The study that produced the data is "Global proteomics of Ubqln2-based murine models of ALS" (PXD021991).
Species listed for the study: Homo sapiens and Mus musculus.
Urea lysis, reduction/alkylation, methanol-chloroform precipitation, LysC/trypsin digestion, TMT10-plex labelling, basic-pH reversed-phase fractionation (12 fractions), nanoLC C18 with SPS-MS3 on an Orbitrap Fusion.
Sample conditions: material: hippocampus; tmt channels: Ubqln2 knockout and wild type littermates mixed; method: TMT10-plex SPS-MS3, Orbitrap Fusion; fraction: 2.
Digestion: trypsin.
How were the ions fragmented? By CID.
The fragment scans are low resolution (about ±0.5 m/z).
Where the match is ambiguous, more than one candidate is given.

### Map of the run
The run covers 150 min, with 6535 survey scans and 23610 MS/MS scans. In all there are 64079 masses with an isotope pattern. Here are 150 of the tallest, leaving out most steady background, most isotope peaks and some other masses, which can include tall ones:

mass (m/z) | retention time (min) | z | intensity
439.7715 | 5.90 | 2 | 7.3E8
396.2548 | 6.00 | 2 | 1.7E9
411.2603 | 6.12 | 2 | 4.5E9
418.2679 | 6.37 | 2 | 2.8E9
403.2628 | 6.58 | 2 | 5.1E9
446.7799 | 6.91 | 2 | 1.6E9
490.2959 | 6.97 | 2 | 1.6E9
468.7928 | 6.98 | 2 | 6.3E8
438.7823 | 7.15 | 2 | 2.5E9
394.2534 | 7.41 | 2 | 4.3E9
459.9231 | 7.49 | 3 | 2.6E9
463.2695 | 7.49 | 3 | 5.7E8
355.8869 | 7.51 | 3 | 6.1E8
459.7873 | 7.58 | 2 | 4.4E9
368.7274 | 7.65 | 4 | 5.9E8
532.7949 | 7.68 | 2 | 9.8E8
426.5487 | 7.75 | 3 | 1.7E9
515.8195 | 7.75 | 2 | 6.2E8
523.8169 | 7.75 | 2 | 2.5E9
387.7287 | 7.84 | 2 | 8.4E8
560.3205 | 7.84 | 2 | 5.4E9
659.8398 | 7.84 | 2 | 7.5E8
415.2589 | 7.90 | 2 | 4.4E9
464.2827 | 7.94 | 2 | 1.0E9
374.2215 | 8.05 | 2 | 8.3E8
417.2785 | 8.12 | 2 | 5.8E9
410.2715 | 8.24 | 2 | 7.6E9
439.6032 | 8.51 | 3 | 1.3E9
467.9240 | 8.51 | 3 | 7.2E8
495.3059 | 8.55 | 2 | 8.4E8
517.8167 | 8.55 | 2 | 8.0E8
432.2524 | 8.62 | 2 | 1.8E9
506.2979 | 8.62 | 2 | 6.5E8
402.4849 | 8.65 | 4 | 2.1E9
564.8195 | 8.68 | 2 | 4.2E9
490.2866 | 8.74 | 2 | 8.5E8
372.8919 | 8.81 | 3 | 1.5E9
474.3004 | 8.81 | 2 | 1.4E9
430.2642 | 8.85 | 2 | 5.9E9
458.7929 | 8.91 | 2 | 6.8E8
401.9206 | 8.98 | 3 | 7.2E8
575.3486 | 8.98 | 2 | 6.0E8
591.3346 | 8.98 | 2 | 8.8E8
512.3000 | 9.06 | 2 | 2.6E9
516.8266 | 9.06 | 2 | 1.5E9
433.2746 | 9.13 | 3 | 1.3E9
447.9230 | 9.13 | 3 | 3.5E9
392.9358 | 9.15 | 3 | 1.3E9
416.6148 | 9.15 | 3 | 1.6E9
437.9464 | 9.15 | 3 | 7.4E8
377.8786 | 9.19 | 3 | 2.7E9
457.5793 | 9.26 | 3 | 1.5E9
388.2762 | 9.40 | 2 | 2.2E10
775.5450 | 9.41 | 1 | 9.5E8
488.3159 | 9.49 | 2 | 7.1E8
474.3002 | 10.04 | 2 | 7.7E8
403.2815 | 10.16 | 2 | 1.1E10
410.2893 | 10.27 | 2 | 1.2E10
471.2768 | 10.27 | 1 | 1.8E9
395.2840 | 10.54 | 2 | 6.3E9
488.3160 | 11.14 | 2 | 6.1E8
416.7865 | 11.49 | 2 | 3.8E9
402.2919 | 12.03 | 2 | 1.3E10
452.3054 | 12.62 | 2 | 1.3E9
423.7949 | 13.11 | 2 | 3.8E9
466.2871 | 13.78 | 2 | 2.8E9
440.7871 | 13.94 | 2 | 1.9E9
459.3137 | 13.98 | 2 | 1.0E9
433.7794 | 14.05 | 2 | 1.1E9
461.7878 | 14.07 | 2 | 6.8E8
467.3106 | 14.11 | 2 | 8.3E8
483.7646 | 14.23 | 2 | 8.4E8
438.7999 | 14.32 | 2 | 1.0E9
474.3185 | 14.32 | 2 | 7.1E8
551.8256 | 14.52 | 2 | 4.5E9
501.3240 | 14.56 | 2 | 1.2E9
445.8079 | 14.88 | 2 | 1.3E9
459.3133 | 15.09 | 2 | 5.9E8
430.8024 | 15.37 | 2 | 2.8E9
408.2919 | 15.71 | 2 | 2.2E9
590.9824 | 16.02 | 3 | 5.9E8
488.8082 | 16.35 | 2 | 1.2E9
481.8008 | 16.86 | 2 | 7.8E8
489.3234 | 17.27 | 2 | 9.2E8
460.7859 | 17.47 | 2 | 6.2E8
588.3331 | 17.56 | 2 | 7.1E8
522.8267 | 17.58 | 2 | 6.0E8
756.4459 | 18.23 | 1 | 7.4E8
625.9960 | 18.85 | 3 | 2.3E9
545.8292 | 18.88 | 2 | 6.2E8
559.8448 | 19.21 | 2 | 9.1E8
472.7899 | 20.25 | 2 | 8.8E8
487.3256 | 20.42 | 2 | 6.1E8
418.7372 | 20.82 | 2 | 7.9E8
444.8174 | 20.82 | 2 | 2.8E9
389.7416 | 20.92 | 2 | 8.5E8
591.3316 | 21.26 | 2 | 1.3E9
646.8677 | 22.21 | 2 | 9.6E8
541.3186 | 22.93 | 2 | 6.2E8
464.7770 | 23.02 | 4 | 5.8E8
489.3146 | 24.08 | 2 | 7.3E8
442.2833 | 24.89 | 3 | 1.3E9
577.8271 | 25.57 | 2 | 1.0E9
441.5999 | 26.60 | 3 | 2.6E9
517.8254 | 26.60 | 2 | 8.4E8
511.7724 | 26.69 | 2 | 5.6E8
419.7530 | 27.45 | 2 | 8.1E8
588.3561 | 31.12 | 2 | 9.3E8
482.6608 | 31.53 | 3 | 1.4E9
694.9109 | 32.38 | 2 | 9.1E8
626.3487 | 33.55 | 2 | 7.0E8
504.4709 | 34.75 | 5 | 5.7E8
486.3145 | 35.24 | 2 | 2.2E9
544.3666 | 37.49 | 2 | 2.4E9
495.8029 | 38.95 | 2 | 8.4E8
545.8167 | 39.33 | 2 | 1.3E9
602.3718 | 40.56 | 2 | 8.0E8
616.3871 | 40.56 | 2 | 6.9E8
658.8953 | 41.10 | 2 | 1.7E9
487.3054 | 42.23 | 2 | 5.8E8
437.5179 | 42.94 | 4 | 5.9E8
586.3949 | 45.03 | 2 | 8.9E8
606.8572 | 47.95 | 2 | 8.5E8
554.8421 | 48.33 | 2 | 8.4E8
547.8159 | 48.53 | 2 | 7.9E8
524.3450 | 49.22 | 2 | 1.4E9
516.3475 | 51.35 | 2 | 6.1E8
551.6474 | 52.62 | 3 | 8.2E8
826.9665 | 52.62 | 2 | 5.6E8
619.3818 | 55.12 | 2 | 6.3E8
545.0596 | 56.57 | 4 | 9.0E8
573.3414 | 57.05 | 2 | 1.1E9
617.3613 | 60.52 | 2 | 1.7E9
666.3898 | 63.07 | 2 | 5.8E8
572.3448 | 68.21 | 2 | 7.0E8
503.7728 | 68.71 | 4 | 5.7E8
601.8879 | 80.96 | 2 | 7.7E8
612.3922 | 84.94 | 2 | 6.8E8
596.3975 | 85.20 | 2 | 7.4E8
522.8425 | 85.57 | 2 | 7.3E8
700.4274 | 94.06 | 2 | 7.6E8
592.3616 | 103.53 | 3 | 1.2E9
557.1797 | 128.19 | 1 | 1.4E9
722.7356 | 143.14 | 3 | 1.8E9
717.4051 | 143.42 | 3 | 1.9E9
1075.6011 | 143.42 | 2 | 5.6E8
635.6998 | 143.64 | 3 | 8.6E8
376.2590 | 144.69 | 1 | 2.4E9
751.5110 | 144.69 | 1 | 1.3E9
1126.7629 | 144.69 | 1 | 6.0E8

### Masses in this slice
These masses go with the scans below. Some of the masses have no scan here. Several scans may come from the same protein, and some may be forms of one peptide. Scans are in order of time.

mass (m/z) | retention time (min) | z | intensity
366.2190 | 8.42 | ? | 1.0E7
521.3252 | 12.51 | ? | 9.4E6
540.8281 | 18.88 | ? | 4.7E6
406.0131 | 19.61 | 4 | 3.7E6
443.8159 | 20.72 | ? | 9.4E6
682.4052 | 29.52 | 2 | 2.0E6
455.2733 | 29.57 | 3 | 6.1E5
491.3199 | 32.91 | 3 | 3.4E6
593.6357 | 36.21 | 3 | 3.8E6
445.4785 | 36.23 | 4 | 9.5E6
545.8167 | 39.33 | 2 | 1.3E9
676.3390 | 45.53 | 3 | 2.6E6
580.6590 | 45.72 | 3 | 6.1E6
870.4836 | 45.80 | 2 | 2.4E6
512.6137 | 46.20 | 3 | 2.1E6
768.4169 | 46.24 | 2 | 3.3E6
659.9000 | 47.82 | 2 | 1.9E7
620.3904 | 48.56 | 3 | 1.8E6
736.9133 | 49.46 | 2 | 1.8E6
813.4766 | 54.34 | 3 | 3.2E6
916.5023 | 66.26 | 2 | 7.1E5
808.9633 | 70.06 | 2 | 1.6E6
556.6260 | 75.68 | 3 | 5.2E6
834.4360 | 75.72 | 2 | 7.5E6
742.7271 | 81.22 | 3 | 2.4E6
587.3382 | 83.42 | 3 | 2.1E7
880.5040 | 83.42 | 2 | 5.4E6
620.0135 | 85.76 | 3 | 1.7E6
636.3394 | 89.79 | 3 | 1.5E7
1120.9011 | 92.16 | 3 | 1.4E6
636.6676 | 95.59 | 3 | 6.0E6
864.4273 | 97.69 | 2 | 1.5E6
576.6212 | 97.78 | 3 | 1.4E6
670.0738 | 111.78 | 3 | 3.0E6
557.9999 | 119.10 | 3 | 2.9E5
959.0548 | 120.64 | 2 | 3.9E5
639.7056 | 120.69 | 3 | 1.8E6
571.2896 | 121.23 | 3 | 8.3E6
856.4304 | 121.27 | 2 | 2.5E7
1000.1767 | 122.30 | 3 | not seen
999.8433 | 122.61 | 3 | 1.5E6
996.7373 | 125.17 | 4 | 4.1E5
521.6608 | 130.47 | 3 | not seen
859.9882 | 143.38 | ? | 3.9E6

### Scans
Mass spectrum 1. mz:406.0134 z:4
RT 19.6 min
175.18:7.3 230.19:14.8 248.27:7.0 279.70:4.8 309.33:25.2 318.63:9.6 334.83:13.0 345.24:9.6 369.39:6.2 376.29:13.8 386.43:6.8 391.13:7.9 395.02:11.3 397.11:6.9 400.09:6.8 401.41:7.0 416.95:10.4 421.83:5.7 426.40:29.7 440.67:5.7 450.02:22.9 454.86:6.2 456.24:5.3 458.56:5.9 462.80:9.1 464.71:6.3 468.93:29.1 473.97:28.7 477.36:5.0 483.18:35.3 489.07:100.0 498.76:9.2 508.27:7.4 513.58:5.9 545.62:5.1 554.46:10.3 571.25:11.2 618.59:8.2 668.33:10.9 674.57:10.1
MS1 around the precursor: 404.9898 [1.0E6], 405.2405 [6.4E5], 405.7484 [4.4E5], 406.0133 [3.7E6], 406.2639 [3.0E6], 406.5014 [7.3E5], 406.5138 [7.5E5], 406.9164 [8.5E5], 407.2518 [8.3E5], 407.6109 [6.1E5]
Candidate: [TMT6plex]-RPLK[TMT6plex]PPEAVR - 99%
Assignments: 483.18 b2, 426.40 b7^3, 450.02 b8^3, 334.83 y6^2, 571.25 y5, 668.33 y6, 674.57 b8^2, 345.24 y3, 618.59 y9^2, 175.18 y1, 456.24 y4-H2O

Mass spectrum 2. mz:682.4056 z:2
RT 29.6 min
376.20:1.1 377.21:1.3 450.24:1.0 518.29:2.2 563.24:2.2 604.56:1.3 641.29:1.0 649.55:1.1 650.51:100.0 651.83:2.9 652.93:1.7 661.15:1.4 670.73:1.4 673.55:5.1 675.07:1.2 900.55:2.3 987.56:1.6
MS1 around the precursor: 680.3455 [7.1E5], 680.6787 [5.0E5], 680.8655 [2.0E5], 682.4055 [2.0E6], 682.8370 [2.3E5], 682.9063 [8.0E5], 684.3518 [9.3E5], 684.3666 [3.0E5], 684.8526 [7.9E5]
Candidate: [TMT6plex]-M[Oxidation]SPATIAAK[TMT6plex] - 90%
Assignments: 673.55 prec-H2O^2, 900.55 y7, 518.29 y3, 377.21 b1, 376.20 y1

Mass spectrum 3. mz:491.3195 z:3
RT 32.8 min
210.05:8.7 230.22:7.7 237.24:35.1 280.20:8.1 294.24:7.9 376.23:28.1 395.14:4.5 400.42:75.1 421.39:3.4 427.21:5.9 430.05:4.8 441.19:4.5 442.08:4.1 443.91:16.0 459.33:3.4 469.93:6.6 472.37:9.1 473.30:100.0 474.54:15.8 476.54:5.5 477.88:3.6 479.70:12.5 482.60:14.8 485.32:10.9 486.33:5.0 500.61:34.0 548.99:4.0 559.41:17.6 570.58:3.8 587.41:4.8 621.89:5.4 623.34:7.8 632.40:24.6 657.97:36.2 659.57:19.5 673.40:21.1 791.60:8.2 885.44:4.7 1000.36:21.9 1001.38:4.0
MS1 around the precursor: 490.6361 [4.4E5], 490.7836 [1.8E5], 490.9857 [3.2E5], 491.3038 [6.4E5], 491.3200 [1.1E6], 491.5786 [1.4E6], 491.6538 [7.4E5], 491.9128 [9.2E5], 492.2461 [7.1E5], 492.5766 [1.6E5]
Candidate: [TMT6plex]-K[TMT6plex]PDSLPK[TMT6plex] - 99%
Assignments: 473.30 y2, 400.42 b3^2, 237.24 y2^2, 500.61 b5^2, 376.23 y1, 673.40 y4, 559.41 a1, 443.91 b4^2, 485.32 prec-H2O^3, 587.41 b1, 885.44 y6, 548.99 b6^2

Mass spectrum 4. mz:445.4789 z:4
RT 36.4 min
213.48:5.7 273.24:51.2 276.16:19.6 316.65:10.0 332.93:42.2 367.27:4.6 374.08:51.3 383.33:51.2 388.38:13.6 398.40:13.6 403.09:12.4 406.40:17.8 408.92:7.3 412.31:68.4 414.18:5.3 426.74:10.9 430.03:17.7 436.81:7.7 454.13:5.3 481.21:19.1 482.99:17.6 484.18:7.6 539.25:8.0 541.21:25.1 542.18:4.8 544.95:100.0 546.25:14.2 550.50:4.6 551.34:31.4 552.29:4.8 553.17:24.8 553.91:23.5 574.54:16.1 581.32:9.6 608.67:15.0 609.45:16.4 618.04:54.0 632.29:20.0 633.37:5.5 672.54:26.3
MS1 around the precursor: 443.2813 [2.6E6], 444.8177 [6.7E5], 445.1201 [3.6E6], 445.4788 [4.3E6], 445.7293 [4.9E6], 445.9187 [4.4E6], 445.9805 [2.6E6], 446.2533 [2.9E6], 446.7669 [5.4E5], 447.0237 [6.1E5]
Candidate: [TMT6plex]-SHIAHWWSPDGTR - 99%
Assignments: 544.95 y5, 412.31 b8^3, 618.04 b8^2, 273.24 y5^2, 383.33 b7^3, 332.93 y3, 632.29 y6, 276.16 y2, 481.21 b6^2, 430.03 y4-H2O, 574.54 b7^2, 608.67 b8-H2O^2, 388.38 b5^2, 316.65 y6^2, 539.25 a3, 633.37 y6+i, 454.13 b2

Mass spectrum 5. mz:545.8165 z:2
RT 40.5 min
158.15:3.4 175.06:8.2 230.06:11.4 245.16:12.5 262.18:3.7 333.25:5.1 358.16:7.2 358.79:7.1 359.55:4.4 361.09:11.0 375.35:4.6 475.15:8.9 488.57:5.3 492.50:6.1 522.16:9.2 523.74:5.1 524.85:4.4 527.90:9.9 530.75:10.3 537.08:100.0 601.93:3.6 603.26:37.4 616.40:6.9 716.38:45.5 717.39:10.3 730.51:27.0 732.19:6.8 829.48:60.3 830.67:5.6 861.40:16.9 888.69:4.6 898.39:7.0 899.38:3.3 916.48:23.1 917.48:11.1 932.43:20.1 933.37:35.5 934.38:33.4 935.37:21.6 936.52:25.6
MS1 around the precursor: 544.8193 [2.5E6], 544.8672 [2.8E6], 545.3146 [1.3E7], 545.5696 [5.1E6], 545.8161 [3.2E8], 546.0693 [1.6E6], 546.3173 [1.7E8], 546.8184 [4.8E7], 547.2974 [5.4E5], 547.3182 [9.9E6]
Candidate: [TMT6plex]-MNQLLSR - 99%
Assignments: 537.08 prec-H2O^2, 829.48 b5, 716.38 b4, 603.26 b3, 730.51 y6, 916.48 b6, 245.16 y2-NH3 or y4^2, 917.48 b6+i, 361.09 b1, 717.39 b4+i, 475.15 b2, 175.06 y1, 358.16 y3-NH3, 898.39 b6-H2O, 616.40 y5, 830.67 b5+i, 333.25 a1, 375.35 y3, 262.18 y2, 158.15 y1-NH3

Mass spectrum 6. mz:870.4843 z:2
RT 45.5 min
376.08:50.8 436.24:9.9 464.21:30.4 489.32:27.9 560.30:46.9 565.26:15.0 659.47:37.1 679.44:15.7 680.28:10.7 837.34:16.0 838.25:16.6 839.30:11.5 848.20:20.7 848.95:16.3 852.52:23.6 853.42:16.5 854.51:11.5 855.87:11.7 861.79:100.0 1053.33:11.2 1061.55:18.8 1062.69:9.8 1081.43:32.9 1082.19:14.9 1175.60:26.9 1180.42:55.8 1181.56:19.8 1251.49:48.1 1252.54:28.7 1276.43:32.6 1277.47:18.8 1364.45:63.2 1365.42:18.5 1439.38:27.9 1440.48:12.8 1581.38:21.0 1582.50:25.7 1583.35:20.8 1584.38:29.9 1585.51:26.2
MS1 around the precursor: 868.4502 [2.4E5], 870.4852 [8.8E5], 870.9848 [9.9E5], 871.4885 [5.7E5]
Candidate: [TMT6plex]-AYTNGESEVAIK[TMT6plex] - 99%
Assignments: 861.79 prec-H2O^2, 1364.45 b11, 1180.42 b9, 376.08 y1, 1251.49 b10, 560.30 y3, 659.47 y4, 1081.43 b8, 1276.43 y10, 464.21 b2, 1252.54 b10+i, 489.32 y2, 1175.60 y9, 1181.56 b9+i, 1277.47 y10+i, 1061.55 y8, 1365.42 b11+i, 837.34 a6, 679.44 b4, 565.26 b3, 436.24 a2, 1062.69 y8+i

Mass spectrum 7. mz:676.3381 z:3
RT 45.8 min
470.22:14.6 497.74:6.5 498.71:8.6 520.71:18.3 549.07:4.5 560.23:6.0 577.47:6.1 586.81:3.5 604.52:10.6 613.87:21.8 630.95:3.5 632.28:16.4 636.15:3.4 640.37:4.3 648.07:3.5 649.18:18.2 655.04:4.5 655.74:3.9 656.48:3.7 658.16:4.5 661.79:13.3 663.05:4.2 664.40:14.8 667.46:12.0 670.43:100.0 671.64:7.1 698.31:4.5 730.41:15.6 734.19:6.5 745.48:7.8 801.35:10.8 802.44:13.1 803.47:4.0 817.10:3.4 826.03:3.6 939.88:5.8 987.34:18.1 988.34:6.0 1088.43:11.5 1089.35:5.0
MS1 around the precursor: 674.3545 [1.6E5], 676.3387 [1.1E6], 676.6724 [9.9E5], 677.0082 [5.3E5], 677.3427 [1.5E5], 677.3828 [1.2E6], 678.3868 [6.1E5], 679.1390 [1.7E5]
Candidate: [TMT6plex]-C[Carbamidomethyl]LELGHTGEAGPQAMAR - 99%
Assignments: 670.43 prec-H2O^3, 520.71 b7^2, 649.18 b10^2, 987.34 y10, 632.28 b3, 730.41 y7, 470.22 b6^2, 802.44 b5, 1088.43 y11, 801.35 y8, 745.48 b4, 988.34 y10+i, 1089.35 y11+i, 698.31 y14^2, 803.47 b5+i, 826.03 b14^2

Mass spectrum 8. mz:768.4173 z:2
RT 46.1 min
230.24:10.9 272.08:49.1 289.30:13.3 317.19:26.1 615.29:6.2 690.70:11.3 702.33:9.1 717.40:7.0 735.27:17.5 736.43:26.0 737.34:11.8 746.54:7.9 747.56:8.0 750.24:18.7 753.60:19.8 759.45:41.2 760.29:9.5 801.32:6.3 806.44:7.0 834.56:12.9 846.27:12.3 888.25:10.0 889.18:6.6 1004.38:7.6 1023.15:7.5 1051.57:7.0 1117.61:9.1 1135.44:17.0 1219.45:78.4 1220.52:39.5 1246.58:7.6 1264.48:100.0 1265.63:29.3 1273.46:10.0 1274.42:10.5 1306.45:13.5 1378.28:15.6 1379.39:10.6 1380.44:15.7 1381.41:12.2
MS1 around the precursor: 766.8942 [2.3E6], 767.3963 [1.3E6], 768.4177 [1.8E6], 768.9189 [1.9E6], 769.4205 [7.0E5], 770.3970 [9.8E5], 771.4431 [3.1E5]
Candidate: [TMT6plex]-SPAYSVSTIEPR - 99%
Assignments: 1264.48 b10, 1219.45 y11, 272.08 y2, 759.45 prec-H2O^2, 1220.52 y11+i, 1265.63 b10+i, 317.19 b1, 735.27 b5, 1135.44 b9, 888.25 y8, 702.33 y6, 1117.61 b9-H2O, 1246.58 b10-H2O, 1004.38 b8-H2O, 806.44 a6, 717.40 b5-H2O, 1051.57 y9, 889.18 y8+i, 801.32 y7, 615.29 y5

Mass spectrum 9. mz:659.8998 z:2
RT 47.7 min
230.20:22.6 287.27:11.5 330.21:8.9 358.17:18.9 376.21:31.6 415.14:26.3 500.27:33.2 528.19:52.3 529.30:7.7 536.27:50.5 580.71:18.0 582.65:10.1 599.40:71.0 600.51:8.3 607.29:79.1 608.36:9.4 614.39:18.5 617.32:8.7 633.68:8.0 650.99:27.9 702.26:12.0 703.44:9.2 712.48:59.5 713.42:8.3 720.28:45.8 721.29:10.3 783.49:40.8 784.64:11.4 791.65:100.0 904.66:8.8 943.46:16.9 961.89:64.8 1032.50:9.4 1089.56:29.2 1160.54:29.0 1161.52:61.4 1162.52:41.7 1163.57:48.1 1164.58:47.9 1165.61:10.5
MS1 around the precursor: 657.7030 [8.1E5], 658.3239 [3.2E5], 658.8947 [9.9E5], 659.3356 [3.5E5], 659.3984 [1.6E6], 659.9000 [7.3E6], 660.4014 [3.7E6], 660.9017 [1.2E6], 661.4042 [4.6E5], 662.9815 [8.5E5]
Candidate: [TMT6plex]-GAGIALAC[Carbamidomethyl]K[TMT6plex] - 99%
Assignments: 791.65 y5, 607.29 y3, 599.40 b5, 712.48 b6, 528.19 b4, 536.27 y2, 720.28 y4, 783.49 b7, 376.21 y1, 650.99 prec-H2O^2, 415.14 b3, 358.17 b2, 943.46 b8, 287.27 b1, 784.64 b7+i, 721.29 y4+i, 1032.50 y8, 608.36 y3+i, 330.21 a2, 904.66 y6, 713.42 b6+i, 600.51 b5+i, 529.30 b4+i

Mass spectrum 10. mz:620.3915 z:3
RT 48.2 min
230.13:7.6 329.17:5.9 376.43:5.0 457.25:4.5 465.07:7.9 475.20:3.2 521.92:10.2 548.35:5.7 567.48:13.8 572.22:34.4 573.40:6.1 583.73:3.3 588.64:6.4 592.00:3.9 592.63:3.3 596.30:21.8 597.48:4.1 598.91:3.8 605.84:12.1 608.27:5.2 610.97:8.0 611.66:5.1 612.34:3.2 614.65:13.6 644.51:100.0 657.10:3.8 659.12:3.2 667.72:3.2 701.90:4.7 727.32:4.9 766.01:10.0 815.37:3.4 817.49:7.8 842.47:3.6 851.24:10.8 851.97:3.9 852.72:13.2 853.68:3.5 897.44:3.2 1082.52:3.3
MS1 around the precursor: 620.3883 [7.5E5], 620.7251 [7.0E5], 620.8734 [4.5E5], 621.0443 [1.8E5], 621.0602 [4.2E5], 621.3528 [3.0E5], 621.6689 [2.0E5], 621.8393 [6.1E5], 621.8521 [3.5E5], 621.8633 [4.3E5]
Candidate: [TMT6plex]-VQDK[TMT6plex]LPTATAK[TMT6plex] - 99%
Assignments: 644.51 y8^2, 572.22 b3, 614.65 prec-H2O^3, 521.92 b5^2, 766.01 y10^2, 817.49 y6, 573.40 b3+i, 329.17 b1, 548.35 y3, 701.90 y9^2, 457.25 b2

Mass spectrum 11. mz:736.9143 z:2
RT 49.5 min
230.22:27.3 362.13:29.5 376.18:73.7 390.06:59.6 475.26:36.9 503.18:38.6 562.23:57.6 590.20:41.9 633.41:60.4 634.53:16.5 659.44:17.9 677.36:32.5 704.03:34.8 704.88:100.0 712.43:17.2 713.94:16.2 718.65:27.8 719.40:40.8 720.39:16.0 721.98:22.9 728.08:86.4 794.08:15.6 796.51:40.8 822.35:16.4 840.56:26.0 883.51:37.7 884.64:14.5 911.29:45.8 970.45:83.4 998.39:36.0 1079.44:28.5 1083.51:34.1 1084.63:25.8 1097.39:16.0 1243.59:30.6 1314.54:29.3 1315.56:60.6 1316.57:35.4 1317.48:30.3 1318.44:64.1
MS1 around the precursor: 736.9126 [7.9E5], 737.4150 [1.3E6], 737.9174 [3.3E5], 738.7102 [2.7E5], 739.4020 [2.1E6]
Candidate: [TMT6plex]-C[Carbamidomethyl]LSSYASVK[TMT6plex] - 99%
Assignments: 728.08 prec-H2O^2, 970.45 y7, 376.18 y1, 633.41 y4, 390.06 b1, 562.23 a3 or y3, 911.29 b6, 590.20 b3, 796.51 y5, 503.18 b2, 883.51 y6, 475.26 y2, 998.39 b7, 1083.51 y8, 677.36 b4, 362.13 a1, 1079.44 b8-H2O, 1084.63 y8+i, 634.53 y4+i, 822.35 b5-H2O, 1097.39 b8, 884.64 y6+i

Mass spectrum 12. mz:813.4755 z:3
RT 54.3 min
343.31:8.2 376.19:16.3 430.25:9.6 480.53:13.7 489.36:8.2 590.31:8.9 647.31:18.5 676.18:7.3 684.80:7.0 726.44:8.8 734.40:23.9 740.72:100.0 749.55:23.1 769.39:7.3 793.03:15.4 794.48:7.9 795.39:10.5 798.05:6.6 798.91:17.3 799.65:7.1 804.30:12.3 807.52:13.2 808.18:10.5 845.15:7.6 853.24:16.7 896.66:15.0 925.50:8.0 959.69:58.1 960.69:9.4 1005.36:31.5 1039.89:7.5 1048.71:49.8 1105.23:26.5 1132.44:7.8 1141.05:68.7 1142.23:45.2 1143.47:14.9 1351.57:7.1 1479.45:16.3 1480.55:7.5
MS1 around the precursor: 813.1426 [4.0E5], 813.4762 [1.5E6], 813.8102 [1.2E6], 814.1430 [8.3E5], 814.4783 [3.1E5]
Candidate: [TMT6plex]-LSPQRPLTTQQPQSGTLK[TMT6plex] - 99%
Assignments: 740.72 b11^2, 959.69 y7, 1048.71 y17^2, 1005.36 y16^2, 734.40 y5, 647.31 y4, 853.24 b13^2, 376.19 y1, 896.66 b14^2, 480.53 y7^2, 807.52 prec-H2O^3, 430.25 b2, 960.69 y7+i, 590.31 y3, 343.31 b1, 489.36 y2, 925.50 b15^2, 794.48 b5-NH3, 676.18 b10^2, 1351.57 b10

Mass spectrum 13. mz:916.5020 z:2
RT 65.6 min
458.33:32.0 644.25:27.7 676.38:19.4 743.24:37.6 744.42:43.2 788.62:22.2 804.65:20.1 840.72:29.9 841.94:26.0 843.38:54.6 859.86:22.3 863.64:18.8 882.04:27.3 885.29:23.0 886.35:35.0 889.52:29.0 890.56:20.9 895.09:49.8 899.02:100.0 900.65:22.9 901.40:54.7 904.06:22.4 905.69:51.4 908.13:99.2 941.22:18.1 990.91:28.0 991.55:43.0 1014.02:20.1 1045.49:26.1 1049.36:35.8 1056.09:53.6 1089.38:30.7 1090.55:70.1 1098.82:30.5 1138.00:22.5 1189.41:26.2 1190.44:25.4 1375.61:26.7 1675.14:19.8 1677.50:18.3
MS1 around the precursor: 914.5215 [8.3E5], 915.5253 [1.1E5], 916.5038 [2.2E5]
Candidate: [TMT6plex]-EVWVVGEQGENK[TMT6plex] - 99%
Assignments: 743.24 b4, 458.33 b2, 1089.38 y8, 644.25 b3, 676.38 y4

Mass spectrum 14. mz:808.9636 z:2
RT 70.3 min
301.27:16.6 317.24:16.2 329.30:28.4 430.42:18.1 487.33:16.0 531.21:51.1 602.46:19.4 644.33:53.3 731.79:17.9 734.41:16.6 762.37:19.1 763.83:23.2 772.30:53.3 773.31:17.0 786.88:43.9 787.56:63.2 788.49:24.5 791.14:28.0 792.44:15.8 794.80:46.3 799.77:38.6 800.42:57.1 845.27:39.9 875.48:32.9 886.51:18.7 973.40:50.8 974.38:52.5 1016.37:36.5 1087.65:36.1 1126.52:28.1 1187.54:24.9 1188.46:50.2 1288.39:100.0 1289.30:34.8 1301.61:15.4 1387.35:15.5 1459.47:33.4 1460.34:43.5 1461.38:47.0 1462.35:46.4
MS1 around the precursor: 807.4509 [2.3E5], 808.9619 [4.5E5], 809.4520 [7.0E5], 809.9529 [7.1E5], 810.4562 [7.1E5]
Candidate: [TMT6plex]-VTTLSNPLAASASR - 99%
Assignments: 1288.39 y13, 644.33 b4, 772.30 y8, 531.21 b3, 973.40 y10, 845.27 b6, 799.77 prec-H2O^2, 1289.30 y13+i, 329.30 y7-H2O^2 or b1, 1126.52 b9, 1187.54 y12, 886.51 y9, 773.31 y8+i, 301.27 a1, 487.33 y10^2

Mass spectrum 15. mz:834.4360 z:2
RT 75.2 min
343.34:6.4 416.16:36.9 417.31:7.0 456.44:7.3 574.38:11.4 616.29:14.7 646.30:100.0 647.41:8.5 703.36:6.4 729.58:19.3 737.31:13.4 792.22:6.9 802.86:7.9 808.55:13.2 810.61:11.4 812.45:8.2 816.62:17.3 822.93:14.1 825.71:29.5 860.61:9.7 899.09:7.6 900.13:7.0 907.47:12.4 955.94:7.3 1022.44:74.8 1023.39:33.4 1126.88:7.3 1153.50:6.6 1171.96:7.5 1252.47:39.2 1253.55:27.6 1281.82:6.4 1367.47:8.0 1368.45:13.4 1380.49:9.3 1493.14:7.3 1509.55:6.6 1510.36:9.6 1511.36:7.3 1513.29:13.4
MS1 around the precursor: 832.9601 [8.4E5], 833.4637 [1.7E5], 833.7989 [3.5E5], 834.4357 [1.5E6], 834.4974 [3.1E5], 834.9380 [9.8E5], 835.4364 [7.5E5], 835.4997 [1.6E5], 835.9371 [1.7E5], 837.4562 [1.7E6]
Candidate: [TMT6plex]-ADGTYAVDMQVLR - 99%
Assignments: 646.30 y5, 1022.44 b8, 1252.47 y11, 416.16 b2, 1023.39 b8+i, 825.71 prec-H2O^2, 1253.55 y11+i, 737.31 b5, 808.55 b6, 907.47 b7, 574.38 b4, 860.61 y7, 1380.49 b11, 647.41 y5+i, 1367.47 y12, 417.31 b2+i, 1153.50 b9

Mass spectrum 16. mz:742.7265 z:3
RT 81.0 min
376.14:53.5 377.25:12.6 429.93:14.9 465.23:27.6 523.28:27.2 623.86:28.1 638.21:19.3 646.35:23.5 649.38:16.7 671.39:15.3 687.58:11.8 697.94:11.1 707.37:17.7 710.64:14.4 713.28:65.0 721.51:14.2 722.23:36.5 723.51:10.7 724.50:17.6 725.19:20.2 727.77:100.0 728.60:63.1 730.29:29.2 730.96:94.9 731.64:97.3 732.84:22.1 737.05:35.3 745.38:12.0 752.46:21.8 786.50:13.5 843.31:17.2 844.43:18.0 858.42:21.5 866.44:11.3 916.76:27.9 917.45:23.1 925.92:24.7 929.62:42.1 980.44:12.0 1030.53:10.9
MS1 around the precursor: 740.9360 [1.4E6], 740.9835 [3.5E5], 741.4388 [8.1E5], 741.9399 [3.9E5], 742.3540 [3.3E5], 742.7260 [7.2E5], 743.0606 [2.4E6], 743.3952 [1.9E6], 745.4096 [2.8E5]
Candidate: [TMT6plex]-SESLVLATDTNNNDFK[TMT6plex] - 99%
Assignments: 376.14 y1, 929.62 b7, 737.05 prec-H2O^3, 623.86 b10^2, 523.28 y2, 925.92 b15^2, 646.35 b4, 752.46 y4, 858.42 b6, 638.21 y3, 843.31 b14-H2O^2, 649.38 y9^2, 377.25 y1+i, 745.38 b5, 980.44 y6, 866.44 y5, 1030.53 b8

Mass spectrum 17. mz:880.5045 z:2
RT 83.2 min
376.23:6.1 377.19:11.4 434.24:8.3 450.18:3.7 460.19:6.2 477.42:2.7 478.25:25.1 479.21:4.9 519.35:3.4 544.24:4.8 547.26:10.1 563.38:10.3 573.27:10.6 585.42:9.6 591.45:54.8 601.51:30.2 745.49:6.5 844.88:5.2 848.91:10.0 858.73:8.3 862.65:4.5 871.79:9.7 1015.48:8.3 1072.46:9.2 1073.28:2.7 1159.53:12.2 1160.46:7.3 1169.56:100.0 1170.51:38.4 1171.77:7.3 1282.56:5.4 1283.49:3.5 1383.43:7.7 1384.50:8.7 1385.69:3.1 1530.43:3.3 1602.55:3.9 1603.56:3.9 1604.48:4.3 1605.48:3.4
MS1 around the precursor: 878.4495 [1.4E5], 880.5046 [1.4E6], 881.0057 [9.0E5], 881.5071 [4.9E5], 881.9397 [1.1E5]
Candidate: [TMT6plex]-FTLPGPSTEGPAK[TMT6plex] - 99%
Assignments: 1169.56 y10, 591.45 b3, 1170.51 y10+i, 601.51 y4, 478.25 b2, 1159.53 b9, 377.19 b1, 573.27 b3-H2O, 563.38 a3, 585.42 y10^2, 1072.46 y9, 1384.50 b12, 1015.48 y8, 1160.46 b9+i, 745.49 b5, 460.19 b2-H2O, 376.23 y1, 1282.56 y11, 479.21 b2+i, 544.24 y3, 450.18 a2, 1283.49 y11+i, 1385.69 b12+i, 1073.28 y9+i

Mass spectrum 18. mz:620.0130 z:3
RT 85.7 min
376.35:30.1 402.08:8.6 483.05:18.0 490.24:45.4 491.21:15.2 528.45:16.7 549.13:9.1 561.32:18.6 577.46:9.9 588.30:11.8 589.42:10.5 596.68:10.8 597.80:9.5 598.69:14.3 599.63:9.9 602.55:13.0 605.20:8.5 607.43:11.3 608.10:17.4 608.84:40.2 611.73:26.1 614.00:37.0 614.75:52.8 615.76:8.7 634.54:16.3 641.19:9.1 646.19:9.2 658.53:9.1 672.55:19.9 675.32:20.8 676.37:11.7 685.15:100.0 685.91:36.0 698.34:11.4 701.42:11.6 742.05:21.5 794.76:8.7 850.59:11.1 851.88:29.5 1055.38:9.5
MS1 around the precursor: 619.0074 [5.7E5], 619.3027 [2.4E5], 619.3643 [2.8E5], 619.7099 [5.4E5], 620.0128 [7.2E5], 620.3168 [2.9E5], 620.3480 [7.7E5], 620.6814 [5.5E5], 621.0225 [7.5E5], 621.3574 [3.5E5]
Candidate: [TMT6plex]-LPNLDC[Carbamidomethyl]IQNANK[TMT6plex] - 99%
Assignments: 685.15 b10^2, 490.24 y2, 614.00 prec-H2O^3, 376.35 y1, 742.05 b11^2, 675.32 y4, 561.32 y3, 528.45 b7^2, 491.21 y2+i, 676.37 y4+i, 596.68 y8^2, 1055.38 b7

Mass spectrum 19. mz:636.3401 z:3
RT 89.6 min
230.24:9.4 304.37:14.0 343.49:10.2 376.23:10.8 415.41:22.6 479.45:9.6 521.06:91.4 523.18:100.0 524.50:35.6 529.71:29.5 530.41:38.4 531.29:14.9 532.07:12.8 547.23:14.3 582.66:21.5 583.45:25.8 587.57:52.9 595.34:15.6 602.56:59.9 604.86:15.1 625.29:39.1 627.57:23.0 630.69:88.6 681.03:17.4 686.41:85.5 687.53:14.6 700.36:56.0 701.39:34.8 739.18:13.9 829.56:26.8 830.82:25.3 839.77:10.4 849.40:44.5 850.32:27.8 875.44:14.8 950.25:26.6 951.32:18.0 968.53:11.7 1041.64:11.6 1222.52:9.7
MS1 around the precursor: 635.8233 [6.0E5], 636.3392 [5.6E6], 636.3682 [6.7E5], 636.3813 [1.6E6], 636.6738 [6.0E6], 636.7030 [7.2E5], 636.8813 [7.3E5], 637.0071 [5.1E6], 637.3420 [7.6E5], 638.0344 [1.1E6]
Candidate: [TMT6plex]-FPLIEQTYYPNHR - 99%
Assignments: 523.18 y4, 521.06 b7-H2O^2, 630.69 prec-H2O^3, 686.41 y5, 602.56 b8-H2O^2, 700.36 b4, 587.57 b3, 849.40 y6, 529.71 b7^2, 850.32 y6+i, 829.56 b5, 950.25 y7, 415.41 b5^2, 951.32 y7+i, 595.34 y9-H2O^2, 687.53 y5+i, 479.45 b6^2

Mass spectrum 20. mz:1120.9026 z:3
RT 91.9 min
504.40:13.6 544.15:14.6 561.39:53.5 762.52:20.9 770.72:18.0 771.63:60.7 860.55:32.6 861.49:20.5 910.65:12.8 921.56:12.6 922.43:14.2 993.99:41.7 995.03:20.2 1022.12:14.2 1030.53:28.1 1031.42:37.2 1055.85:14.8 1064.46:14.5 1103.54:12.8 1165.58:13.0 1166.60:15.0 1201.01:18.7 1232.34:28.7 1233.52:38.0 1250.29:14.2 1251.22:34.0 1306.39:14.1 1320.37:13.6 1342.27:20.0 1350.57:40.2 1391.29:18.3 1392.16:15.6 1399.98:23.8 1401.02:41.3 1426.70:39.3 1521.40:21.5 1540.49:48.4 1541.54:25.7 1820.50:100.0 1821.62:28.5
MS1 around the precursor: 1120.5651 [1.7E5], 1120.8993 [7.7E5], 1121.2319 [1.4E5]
Candidate: [TMT6plex]-TAYSC[Carbamidomethyl]YGTVSSLNGEPEQGVAVEAVGQK[TMT6plex] selected as M+1 - 60%
Assignments: 561.39 y3, 1540.49 y13, 1350.57 b24^2, 1426.70 y12-NH3, 860.55 y6, 1232.34 b9, 1030.53 y8, 1541.54 y13+i, 1399.98 b25^2, 861.49 y6+i, 1201.01 b21^2, 1391.29 b25-H2O^2, 544.15 y3-NH3, 1064.46 y19^2, 1250.29 b22^2, 1306.39 b23-H2O^2, 504.40 y2, 1165.58 b20^2, 910.65 b15^2

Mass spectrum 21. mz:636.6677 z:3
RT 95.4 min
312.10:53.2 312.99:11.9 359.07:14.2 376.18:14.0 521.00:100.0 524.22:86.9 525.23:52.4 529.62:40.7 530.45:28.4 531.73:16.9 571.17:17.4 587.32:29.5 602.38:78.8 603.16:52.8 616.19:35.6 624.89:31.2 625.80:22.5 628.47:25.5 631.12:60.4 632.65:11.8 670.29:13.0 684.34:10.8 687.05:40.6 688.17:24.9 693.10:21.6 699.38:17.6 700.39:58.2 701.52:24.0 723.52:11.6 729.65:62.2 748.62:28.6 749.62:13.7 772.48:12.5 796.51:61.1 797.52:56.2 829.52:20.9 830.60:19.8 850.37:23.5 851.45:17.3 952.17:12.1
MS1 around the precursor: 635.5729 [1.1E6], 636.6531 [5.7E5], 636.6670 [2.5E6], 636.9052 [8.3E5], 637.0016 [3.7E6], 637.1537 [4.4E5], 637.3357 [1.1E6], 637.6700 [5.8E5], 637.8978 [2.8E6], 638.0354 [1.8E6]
Compared with scan 19, this peptide measures about 0.98 Da heavier. Recurring here: that scan's b3, b4, b5 and b7^2.
Candidate: [TMT6plex]-FPLIEQTYYPN[Deamidated]HR - 95%
Assignments: 521.00 b7-H2O^2, 524.22 y4, 602.38 b8-H2O^2, 700.39 b4, 312.10 y2, 529.62 b7^2, 587.32 b3, 701.52 b4+i, 850.37 y6, 693.10 b9^2, 829.52 b5, 670.29 y5-NH3

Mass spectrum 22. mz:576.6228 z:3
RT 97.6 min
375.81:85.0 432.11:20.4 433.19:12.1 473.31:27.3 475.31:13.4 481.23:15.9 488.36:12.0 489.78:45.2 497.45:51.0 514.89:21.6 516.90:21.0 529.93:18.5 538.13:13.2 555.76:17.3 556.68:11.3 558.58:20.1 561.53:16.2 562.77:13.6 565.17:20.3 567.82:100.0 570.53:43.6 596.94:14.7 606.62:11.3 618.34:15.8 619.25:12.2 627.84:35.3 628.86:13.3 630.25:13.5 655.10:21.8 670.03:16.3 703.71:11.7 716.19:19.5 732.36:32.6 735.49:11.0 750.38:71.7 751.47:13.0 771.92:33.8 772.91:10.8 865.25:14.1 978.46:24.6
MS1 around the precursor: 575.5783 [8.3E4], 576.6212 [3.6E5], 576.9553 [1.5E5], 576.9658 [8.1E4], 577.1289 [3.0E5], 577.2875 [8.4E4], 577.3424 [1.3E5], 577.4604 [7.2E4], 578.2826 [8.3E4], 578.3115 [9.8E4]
Candidate: [TMT6plex]-MASVNMDPALM[Oxidation]FR - 90%
Assignments: 375.81 y6^2, 750.38 y6, 489.78 b7^2, 570.53 prec-H2O^3, 732.36 b5, 978.46 b7, 432.11 b6^2 or b2, 555.76 y9^2, 618.34 b4, 630.25 b10^2, 751.47 y6+i

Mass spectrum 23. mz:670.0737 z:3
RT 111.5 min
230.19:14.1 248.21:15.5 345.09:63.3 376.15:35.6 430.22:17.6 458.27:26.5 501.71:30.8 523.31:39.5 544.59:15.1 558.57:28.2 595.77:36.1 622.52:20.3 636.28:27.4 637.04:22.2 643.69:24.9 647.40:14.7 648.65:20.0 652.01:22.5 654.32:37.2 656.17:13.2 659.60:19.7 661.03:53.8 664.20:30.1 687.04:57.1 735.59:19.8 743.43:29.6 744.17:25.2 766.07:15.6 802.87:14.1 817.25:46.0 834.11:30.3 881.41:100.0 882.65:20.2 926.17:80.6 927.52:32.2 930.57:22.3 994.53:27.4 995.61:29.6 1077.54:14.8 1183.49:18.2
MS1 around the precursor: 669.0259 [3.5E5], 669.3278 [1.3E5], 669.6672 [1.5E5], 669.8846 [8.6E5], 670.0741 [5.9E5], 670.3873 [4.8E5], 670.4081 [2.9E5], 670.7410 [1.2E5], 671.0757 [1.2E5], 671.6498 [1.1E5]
Candidate: [TMT6plex]-ISK[TMT6plex]QEAQELFK[TMT6plex] - 99%
Assignments: 687.04 b8^2, 817.25 b10^2, 523.31 y2, 376.15 y1, 664.20 prec-H2O^3, 743.43 b9^2, 558.57 b6^2, 636.28 y3, 458.27 b4^2, 622.52 b7^2, 430.22 b2

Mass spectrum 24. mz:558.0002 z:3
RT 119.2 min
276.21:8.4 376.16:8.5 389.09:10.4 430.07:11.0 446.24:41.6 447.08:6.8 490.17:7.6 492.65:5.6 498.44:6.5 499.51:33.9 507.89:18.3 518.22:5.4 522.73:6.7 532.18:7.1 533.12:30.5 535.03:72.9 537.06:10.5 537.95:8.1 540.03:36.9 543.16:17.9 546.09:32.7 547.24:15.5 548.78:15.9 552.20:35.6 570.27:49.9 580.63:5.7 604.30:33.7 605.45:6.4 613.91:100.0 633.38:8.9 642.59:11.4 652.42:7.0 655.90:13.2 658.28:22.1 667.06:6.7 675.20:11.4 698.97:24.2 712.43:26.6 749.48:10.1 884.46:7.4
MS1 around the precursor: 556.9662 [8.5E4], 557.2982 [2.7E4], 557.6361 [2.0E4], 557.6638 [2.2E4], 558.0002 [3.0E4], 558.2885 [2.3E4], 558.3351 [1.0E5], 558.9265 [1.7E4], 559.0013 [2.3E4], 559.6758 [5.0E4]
Candidate: [TMT6plex]-TLTLPEIAASGLTR - 99%
Assignments: 613.91 b10^2, 535.03 b8^2, 570.27 b9^2, 446.24 y4, 552.20 prec-H2O^3, 499.51 b7^2, 604.30 y6, 533.12 y5, 698.97 b12^2, 658.28 b4, 507.89 y10^2, 642.59 b11^2, 675.20 y7, 389.09 y3, 749.48 b13^2, 633.38 b11-H2O^2, 490.17 b7-H2O^2, 884.46 b6, 447.08 y4+i, 605.45 y6+i

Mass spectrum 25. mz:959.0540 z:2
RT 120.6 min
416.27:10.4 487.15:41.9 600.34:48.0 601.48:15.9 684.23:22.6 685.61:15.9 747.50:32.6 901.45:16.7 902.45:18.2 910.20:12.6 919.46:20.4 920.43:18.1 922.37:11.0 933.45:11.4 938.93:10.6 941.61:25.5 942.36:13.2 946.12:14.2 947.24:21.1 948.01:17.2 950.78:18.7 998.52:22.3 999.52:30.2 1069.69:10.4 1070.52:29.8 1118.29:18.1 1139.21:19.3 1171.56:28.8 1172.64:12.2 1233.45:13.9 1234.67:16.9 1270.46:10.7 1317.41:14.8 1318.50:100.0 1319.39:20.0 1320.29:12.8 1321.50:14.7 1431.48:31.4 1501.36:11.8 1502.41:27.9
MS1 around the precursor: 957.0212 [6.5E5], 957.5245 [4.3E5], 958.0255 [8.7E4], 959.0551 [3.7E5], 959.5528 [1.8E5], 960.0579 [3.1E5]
Candidate: [TMT6plex]-SVAIFTAGQESPIVLR - 99%
Assignments: 600.34 b4, 487.15 b3, 747.50 b5, 941.61 y8, 684.23 y6, 998.52 y9, 919.46 b7, 901.45 b7-H2O, 601.48 b4+i, 1233.45 b10, 416.27 b2, 1069.69 y10

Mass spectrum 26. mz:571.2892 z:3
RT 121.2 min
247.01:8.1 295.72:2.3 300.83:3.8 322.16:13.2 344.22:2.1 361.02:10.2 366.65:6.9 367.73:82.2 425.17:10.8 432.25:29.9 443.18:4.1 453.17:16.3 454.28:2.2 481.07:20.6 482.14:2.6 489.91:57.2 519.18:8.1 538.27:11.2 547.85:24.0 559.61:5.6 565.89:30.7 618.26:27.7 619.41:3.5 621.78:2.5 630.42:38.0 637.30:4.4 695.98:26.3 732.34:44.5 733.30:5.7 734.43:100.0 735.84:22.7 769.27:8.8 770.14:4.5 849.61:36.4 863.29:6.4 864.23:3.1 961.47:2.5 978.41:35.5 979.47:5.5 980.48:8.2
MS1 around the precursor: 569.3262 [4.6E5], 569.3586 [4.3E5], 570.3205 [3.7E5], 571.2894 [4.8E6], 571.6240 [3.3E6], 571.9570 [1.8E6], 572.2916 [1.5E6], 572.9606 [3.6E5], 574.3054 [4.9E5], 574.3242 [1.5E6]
Relative to scan 22, the neutral mass is about 16.00 Da lighter. Shared peaks include that scan's b4, b5, b7, b7^2 and b10^2. Moved by the same mass, divided by the ion's charge: scan 22's y6 to 734.43, y6^2 to 367.73, y9^2 to 547.85.
Candidate: [TMT6plex]-MASVNMDPALMFR - 99%
Assignments: 734.43 y6, 367.73 y6^2, 489.91 b7^2, 732.34 b5, 630.42 b10^2, 849.61 y7, 978.41 b7, 432.25 b2 or b6^2, 618.26 b4, 695.98 b11^2, 547.85 y9^2, 453.17 y3, 322.16 y2, 538.27 b8^2, 425.17 y7^2, 361.02 b1, 769.27 b12^2, 980.48 y8, 519.18 b3, 863.29 b6, 733.30 b5+i, 979.47 b7+i, 637.30 y5, 619.41 b4+i, 864.23 b6+i, 961.47 b7-NH3, 454.28 y3+i

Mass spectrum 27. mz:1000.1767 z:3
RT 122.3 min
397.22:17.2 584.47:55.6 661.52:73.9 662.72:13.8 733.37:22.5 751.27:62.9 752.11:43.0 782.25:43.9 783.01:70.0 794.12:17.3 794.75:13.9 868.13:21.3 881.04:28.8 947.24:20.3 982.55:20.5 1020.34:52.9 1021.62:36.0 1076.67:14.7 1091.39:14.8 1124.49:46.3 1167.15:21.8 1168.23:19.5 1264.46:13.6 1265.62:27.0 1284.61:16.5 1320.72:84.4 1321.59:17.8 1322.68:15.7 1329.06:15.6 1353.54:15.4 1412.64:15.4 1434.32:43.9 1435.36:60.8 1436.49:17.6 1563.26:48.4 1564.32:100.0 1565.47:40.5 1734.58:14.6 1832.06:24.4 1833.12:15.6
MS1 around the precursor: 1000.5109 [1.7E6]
Candidate: [TMT6plex]-EPPPTPPGYVGIPIADFPEGPC[Carbamidomethyl]HPAR selected as M+1 - 25%
Assignments: 751.27 b5, 584.47 y10^2, 1020.34 y9, 1563.26 y14, 1124.49 y21^2, 1434.32 b12, 782.25 y14^2, 733.37 y13^2 or b5-H2O, 1167.15 y10, 1168.23 y10+i, 794.12 y7, 1353.54 y12, 1412.64 b25^2, 1264.46 b10

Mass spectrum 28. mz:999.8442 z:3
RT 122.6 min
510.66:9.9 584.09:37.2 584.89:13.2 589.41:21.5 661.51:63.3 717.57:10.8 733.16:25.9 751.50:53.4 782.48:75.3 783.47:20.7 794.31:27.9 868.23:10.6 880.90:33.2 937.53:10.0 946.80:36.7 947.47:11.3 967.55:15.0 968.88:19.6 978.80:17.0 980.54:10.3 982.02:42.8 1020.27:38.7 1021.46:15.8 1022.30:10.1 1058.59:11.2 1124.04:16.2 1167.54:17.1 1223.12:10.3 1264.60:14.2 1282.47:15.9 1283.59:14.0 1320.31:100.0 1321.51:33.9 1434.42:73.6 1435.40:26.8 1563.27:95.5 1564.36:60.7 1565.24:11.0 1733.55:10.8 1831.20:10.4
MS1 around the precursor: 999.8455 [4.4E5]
Candidate: [TMT6plex]-EPPPTPPGYVGIPIADFPEGPC[Carbamidomethyl]HPAR - 90%
Assignments: 1320.31 y25^2, 782.48 y14^2, 1434.42 b12, 661.51 b11^2, 751.50 b5, 1020.27 y9, 584.09 y10^2, 794.31 y7, 1435.40 b12+i, 1167.54 y10, 1124.04 y21^2, 1282.47 y11, 1021.46 y9+i, 1264.60 b10, 1283.59 y11+i, 717.57 y20^3, 1733.55 y16, 1223.12 y23^2, 980.54 b17-H2O^2, 510.66 y9^2

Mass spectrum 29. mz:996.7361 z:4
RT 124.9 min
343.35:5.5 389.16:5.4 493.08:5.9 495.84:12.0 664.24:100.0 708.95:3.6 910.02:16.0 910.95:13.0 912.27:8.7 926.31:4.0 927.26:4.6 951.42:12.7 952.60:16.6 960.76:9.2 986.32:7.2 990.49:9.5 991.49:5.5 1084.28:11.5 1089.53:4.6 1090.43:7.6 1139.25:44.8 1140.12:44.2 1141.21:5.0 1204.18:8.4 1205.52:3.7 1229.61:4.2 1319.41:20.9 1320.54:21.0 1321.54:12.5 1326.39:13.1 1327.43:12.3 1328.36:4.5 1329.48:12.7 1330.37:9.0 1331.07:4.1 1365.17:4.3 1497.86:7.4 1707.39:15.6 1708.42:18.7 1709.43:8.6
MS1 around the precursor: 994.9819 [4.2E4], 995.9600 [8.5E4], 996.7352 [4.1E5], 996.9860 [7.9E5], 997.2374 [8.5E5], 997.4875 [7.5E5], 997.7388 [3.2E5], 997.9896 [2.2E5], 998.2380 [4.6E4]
Candidate: [TMT6plex]-LPGSDNLYDDPYQPEMTPGPLQPPAAPPTSTSSSAR - 90%
Assignments: 664.24 y14^2, 1139.25 y23^2, 1320.54 b22-H2O^2, 1319.41 b10, 1708.42 b13+i, 910.02 y19^2, 1707.39 b13, 1326.39 y14, 1329.48 b22^2, 951.42 y20-H2O^2, 1327.43 y14+i, 495.84 y10^2, 990.49 y10, 960.76 y20^2, 1204.18 b9, 1090.43 y22^2, 1497.86 b26^2, 991.49 y10+i, 1089.53 b8, 1229.61 y13, 926.31 b7

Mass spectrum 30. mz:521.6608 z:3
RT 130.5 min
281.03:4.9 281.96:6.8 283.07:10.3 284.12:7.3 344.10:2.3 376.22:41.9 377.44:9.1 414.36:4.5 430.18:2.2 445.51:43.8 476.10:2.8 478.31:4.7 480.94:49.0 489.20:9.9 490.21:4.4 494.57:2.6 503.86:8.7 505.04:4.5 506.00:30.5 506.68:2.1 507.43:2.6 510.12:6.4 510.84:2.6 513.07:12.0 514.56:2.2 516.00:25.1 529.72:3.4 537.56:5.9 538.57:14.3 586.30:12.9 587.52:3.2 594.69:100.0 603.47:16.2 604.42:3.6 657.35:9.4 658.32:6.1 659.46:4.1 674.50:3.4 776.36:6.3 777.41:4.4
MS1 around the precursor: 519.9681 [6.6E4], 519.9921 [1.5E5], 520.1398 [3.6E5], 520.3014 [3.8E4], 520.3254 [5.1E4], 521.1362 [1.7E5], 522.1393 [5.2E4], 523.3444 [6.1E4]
Candidate: [TMT6plex]-FTLQGLANLK[TMT6plex] - 99%
Assignments: 594.69 b9^2, 480.94 b7^2, 445.51 b6^2, 376.22 y1, 516.00 prec-H2O^3, 603.47 y3, 586.30 y3-NH3, 489.20 y2, 657.35 y4-NH3, 776.36 b5, 478.31 b2, 490.21 y2+i, 604.42 y3+i, 674.50 y4

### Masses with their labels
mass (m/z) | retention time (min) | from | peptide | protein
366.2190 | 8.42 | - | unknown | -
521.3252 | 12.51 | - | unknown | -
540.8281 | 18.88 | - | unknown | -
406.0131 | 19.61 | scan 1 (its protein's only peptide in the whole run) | [TMT6plex]-RPLK[TMT6plex]PPEAVR | Grip2 (rests on one peptide)
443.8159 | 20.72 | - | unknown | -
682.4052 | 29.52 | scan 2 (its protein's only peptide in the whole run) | [TMT6plex]-M[Oxidation]SPATIAAK[TMT6plex] | Mtss2 (rests on one peptide)
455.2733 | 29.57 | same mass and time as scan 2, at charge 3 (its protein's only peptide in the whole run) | [TMT6plex]-M[Oxidation]SPATIAAK[TMT6plex] | Mtss2 (rests on one peptide)
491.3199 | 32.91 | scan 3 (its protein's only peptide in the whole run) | [TMT6plex]-K[TMT6plex]PDSLPK[TMT6plex] | Uncharacterized protein C19orf47 homolog (Q8R3Y5) (rests on one peptide)
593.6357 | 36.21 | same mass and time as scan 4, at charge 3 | [TMT6plex]-SHIAHWWSPDGTR | Dpp6
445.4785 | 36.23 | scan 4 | [TMT6plex]-SHIAHWWSPDGTR | Dpp6
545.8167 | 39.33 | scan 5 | [TMT6plex]-MNQLLSR | Syn2
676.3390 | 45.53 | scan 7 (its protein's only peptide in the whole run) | [TMT6plex]-C[Carbamidomethyl]LELGHTGEAGPQAMAR | Pfas (rests on one peptide)
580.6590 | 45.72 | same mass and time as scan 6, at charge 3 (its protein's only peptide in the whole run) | [TMT6plex]-AYTNGESEVAIK[TMT6plex] | Slc24a3 (rests on one peptide)
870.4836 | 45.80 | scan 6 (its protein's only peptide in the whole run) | [TMT6plex]-AYTNGESEVAIK[TMT6plex] | Slc24a3 (rests on one peptide)
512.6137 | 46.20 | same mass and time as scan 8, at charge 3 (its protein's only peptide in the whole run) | [TMT6plex]-SPAYSVSTIEPR | Slitrk5 (rests on one peptide)
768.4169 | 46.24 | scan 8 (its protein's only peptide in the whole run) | [TMT6plex]-SPAYSVSTIEPR | Slitrk5 (rests on one peptide)
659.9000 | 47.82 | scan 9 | [TMT6plex]-GAGIALAC[Carbamidomethyl]K[TMT6plex] | Pdha1 (or a close relative)
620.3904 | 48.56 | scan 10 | [TMT6plex]-VQDK[TMT6plex]LPTATAK[TMT6plex] | Dpp6
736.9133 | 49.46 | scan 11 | [TMT6plex]-C[Carbamidomethyl]LSSYASVK[TMT6plex] | Fam120b
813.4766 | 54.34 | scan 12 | [TMT6plex]-LSPQRPLTTQQPQSGTLK[TMT6plex] | Syn2
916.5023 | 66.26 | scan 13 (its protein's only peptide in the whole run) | [TMT6plex]-EVWVVGEQGENK[TMT6plex] | Uevld (rests on one peptide)
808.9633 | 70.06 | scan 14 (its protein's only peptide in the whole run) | [TMT6plex]-VTTLSNPLAASASR | Sbf1 (rests on one peptide)
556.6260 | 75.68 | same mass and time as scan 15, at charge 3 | [TMT6plex]-ADGTYAVDMQVLR | Syn2
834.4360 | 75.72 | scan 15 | [TMT6plex]-ADGTYAVDMQVLR | Syn2
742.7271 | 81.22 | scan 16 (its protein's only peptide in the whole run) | [TMT6plex]-SESLVLATDTNNNDFK[TMT6plex] | Jcad (rests on one peptide)
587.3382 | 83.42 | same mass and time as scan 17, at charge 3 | [TMT6plex]-FTLPGPSTEGPAK[TMT6plex] | Rogdi
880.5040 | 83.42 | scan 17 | [TMT6plex]-FTLPGPSTEGPAK[TMT6plex] | Rogdi
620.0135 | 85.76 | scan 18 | [TMT6plex]-LPNLDC[Carbamidomethyl]IQNANK[TMT6plex] | Ubr5
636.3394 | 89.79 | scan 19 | [TMT6plex]-FPLIEQTYYPNHR | Syn2
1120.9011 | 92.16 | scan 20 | [TMT6plex]-TAYSC[Carbamidomethyl]YGTVSSLNGEPEQGVAVEAVGQK[TMT6plex] selected as M+1 (uncertain) | Nomo1, if the peptide is right
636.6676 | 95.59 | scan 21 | [TMT6plex]-FPLIEQTYYPN[Deamidated]HR | Syn2
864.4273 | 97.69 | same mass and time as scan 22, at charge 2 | [TMT6plex]-MASVNMDPALM[Oxidation]FR | Rapgef2
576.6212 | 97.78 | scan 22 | [TMT6plex]-MASVNMDPALM[Oxidation]FR | Rapgef2
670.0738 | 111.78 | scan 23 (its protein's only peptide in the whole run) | [TMT6plex]-ISK[TMT6plex]QEAQELFK[TMT6plex] | Crnkl1 (rests on one peptide)
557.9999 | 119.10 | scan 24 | [TMT6plex]-TLTLPEIAASGLTR | Rogdi
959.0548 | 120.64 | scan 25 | [TMT6plex]-SVAIFTAGQESPIVLR | Ubr5
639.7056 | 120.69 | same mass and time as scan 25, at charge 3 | [TMT6plex]-SVAIFTAGQESPIVLR | Ubr5
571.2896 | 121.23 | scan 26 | [TMT6plex]-MASVNMDPALMFR | Rapgef2
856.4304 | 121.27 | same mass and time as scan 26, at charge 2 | [TMT6plex]-MASVNMDPALMFR | Rapgef2
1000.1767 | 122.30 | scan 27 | [TMT6plex]-EPPPTPPGYVGIPIADFPEGPC[Carbamidomethyl]HPAR selected as M+1 (only a guess) | Rapgef2, if the peptide is right
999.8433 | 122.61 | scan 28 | [TMT6plex]-EPPPTPPGYVGIPIADFPEGPC[Carbamidomethyl]HPAR | Rapgef2
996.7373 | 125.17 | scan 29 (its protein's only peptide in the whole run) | [TMT6plex]-LPGSDNLYDDPYQPEMTPGPLQPPAAPPTSTSSSAR | Taok2 (rests on one peptide)
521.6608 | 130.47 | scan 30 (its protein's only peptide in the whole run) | [TMT6plex]-FTLQGLANLK[TMT6plex] | Mcf2l (rests on one peptide)
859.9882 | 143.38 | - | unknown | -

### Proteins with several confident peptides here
- Scans 4 and 10: 2 peptides of A-type potassium channel modulatory protein DPP6 (Dpp6, Q9Z218). These scans cover residues 239-251 and 788-798 of its 804 residues.
- Scans 5, 12, 15, 19 and 21: 4 peptides of Synapsin-2 (Syn2, Q64332). These scans cover residues 158-170, 245-257, 415-421 and 425-442 of its 586 residues.
- Scans 17 and 24: 2 peptides of Protein rogdi homolog (Rogdi, Q3TDK6). These scans cover residues 45-57 and 165-178 of its 287 residues.
- Scans 18 and 25: 2 peptides of E3 ubiquitin-protein ligase UBR5 (Ubr5, Q80TP3). These scans cover residues 792-807 and 2303-2314 of its 2792 residues.
- Scans 22, 26 and 28: 2 peptides of Rap guanine nucleotide exchange factor 2 (Rapgef2, Q8CHG7). These scans cover residues 910-922 and 1397-1422 of its 1496 residues. Scan 27 may belong here too.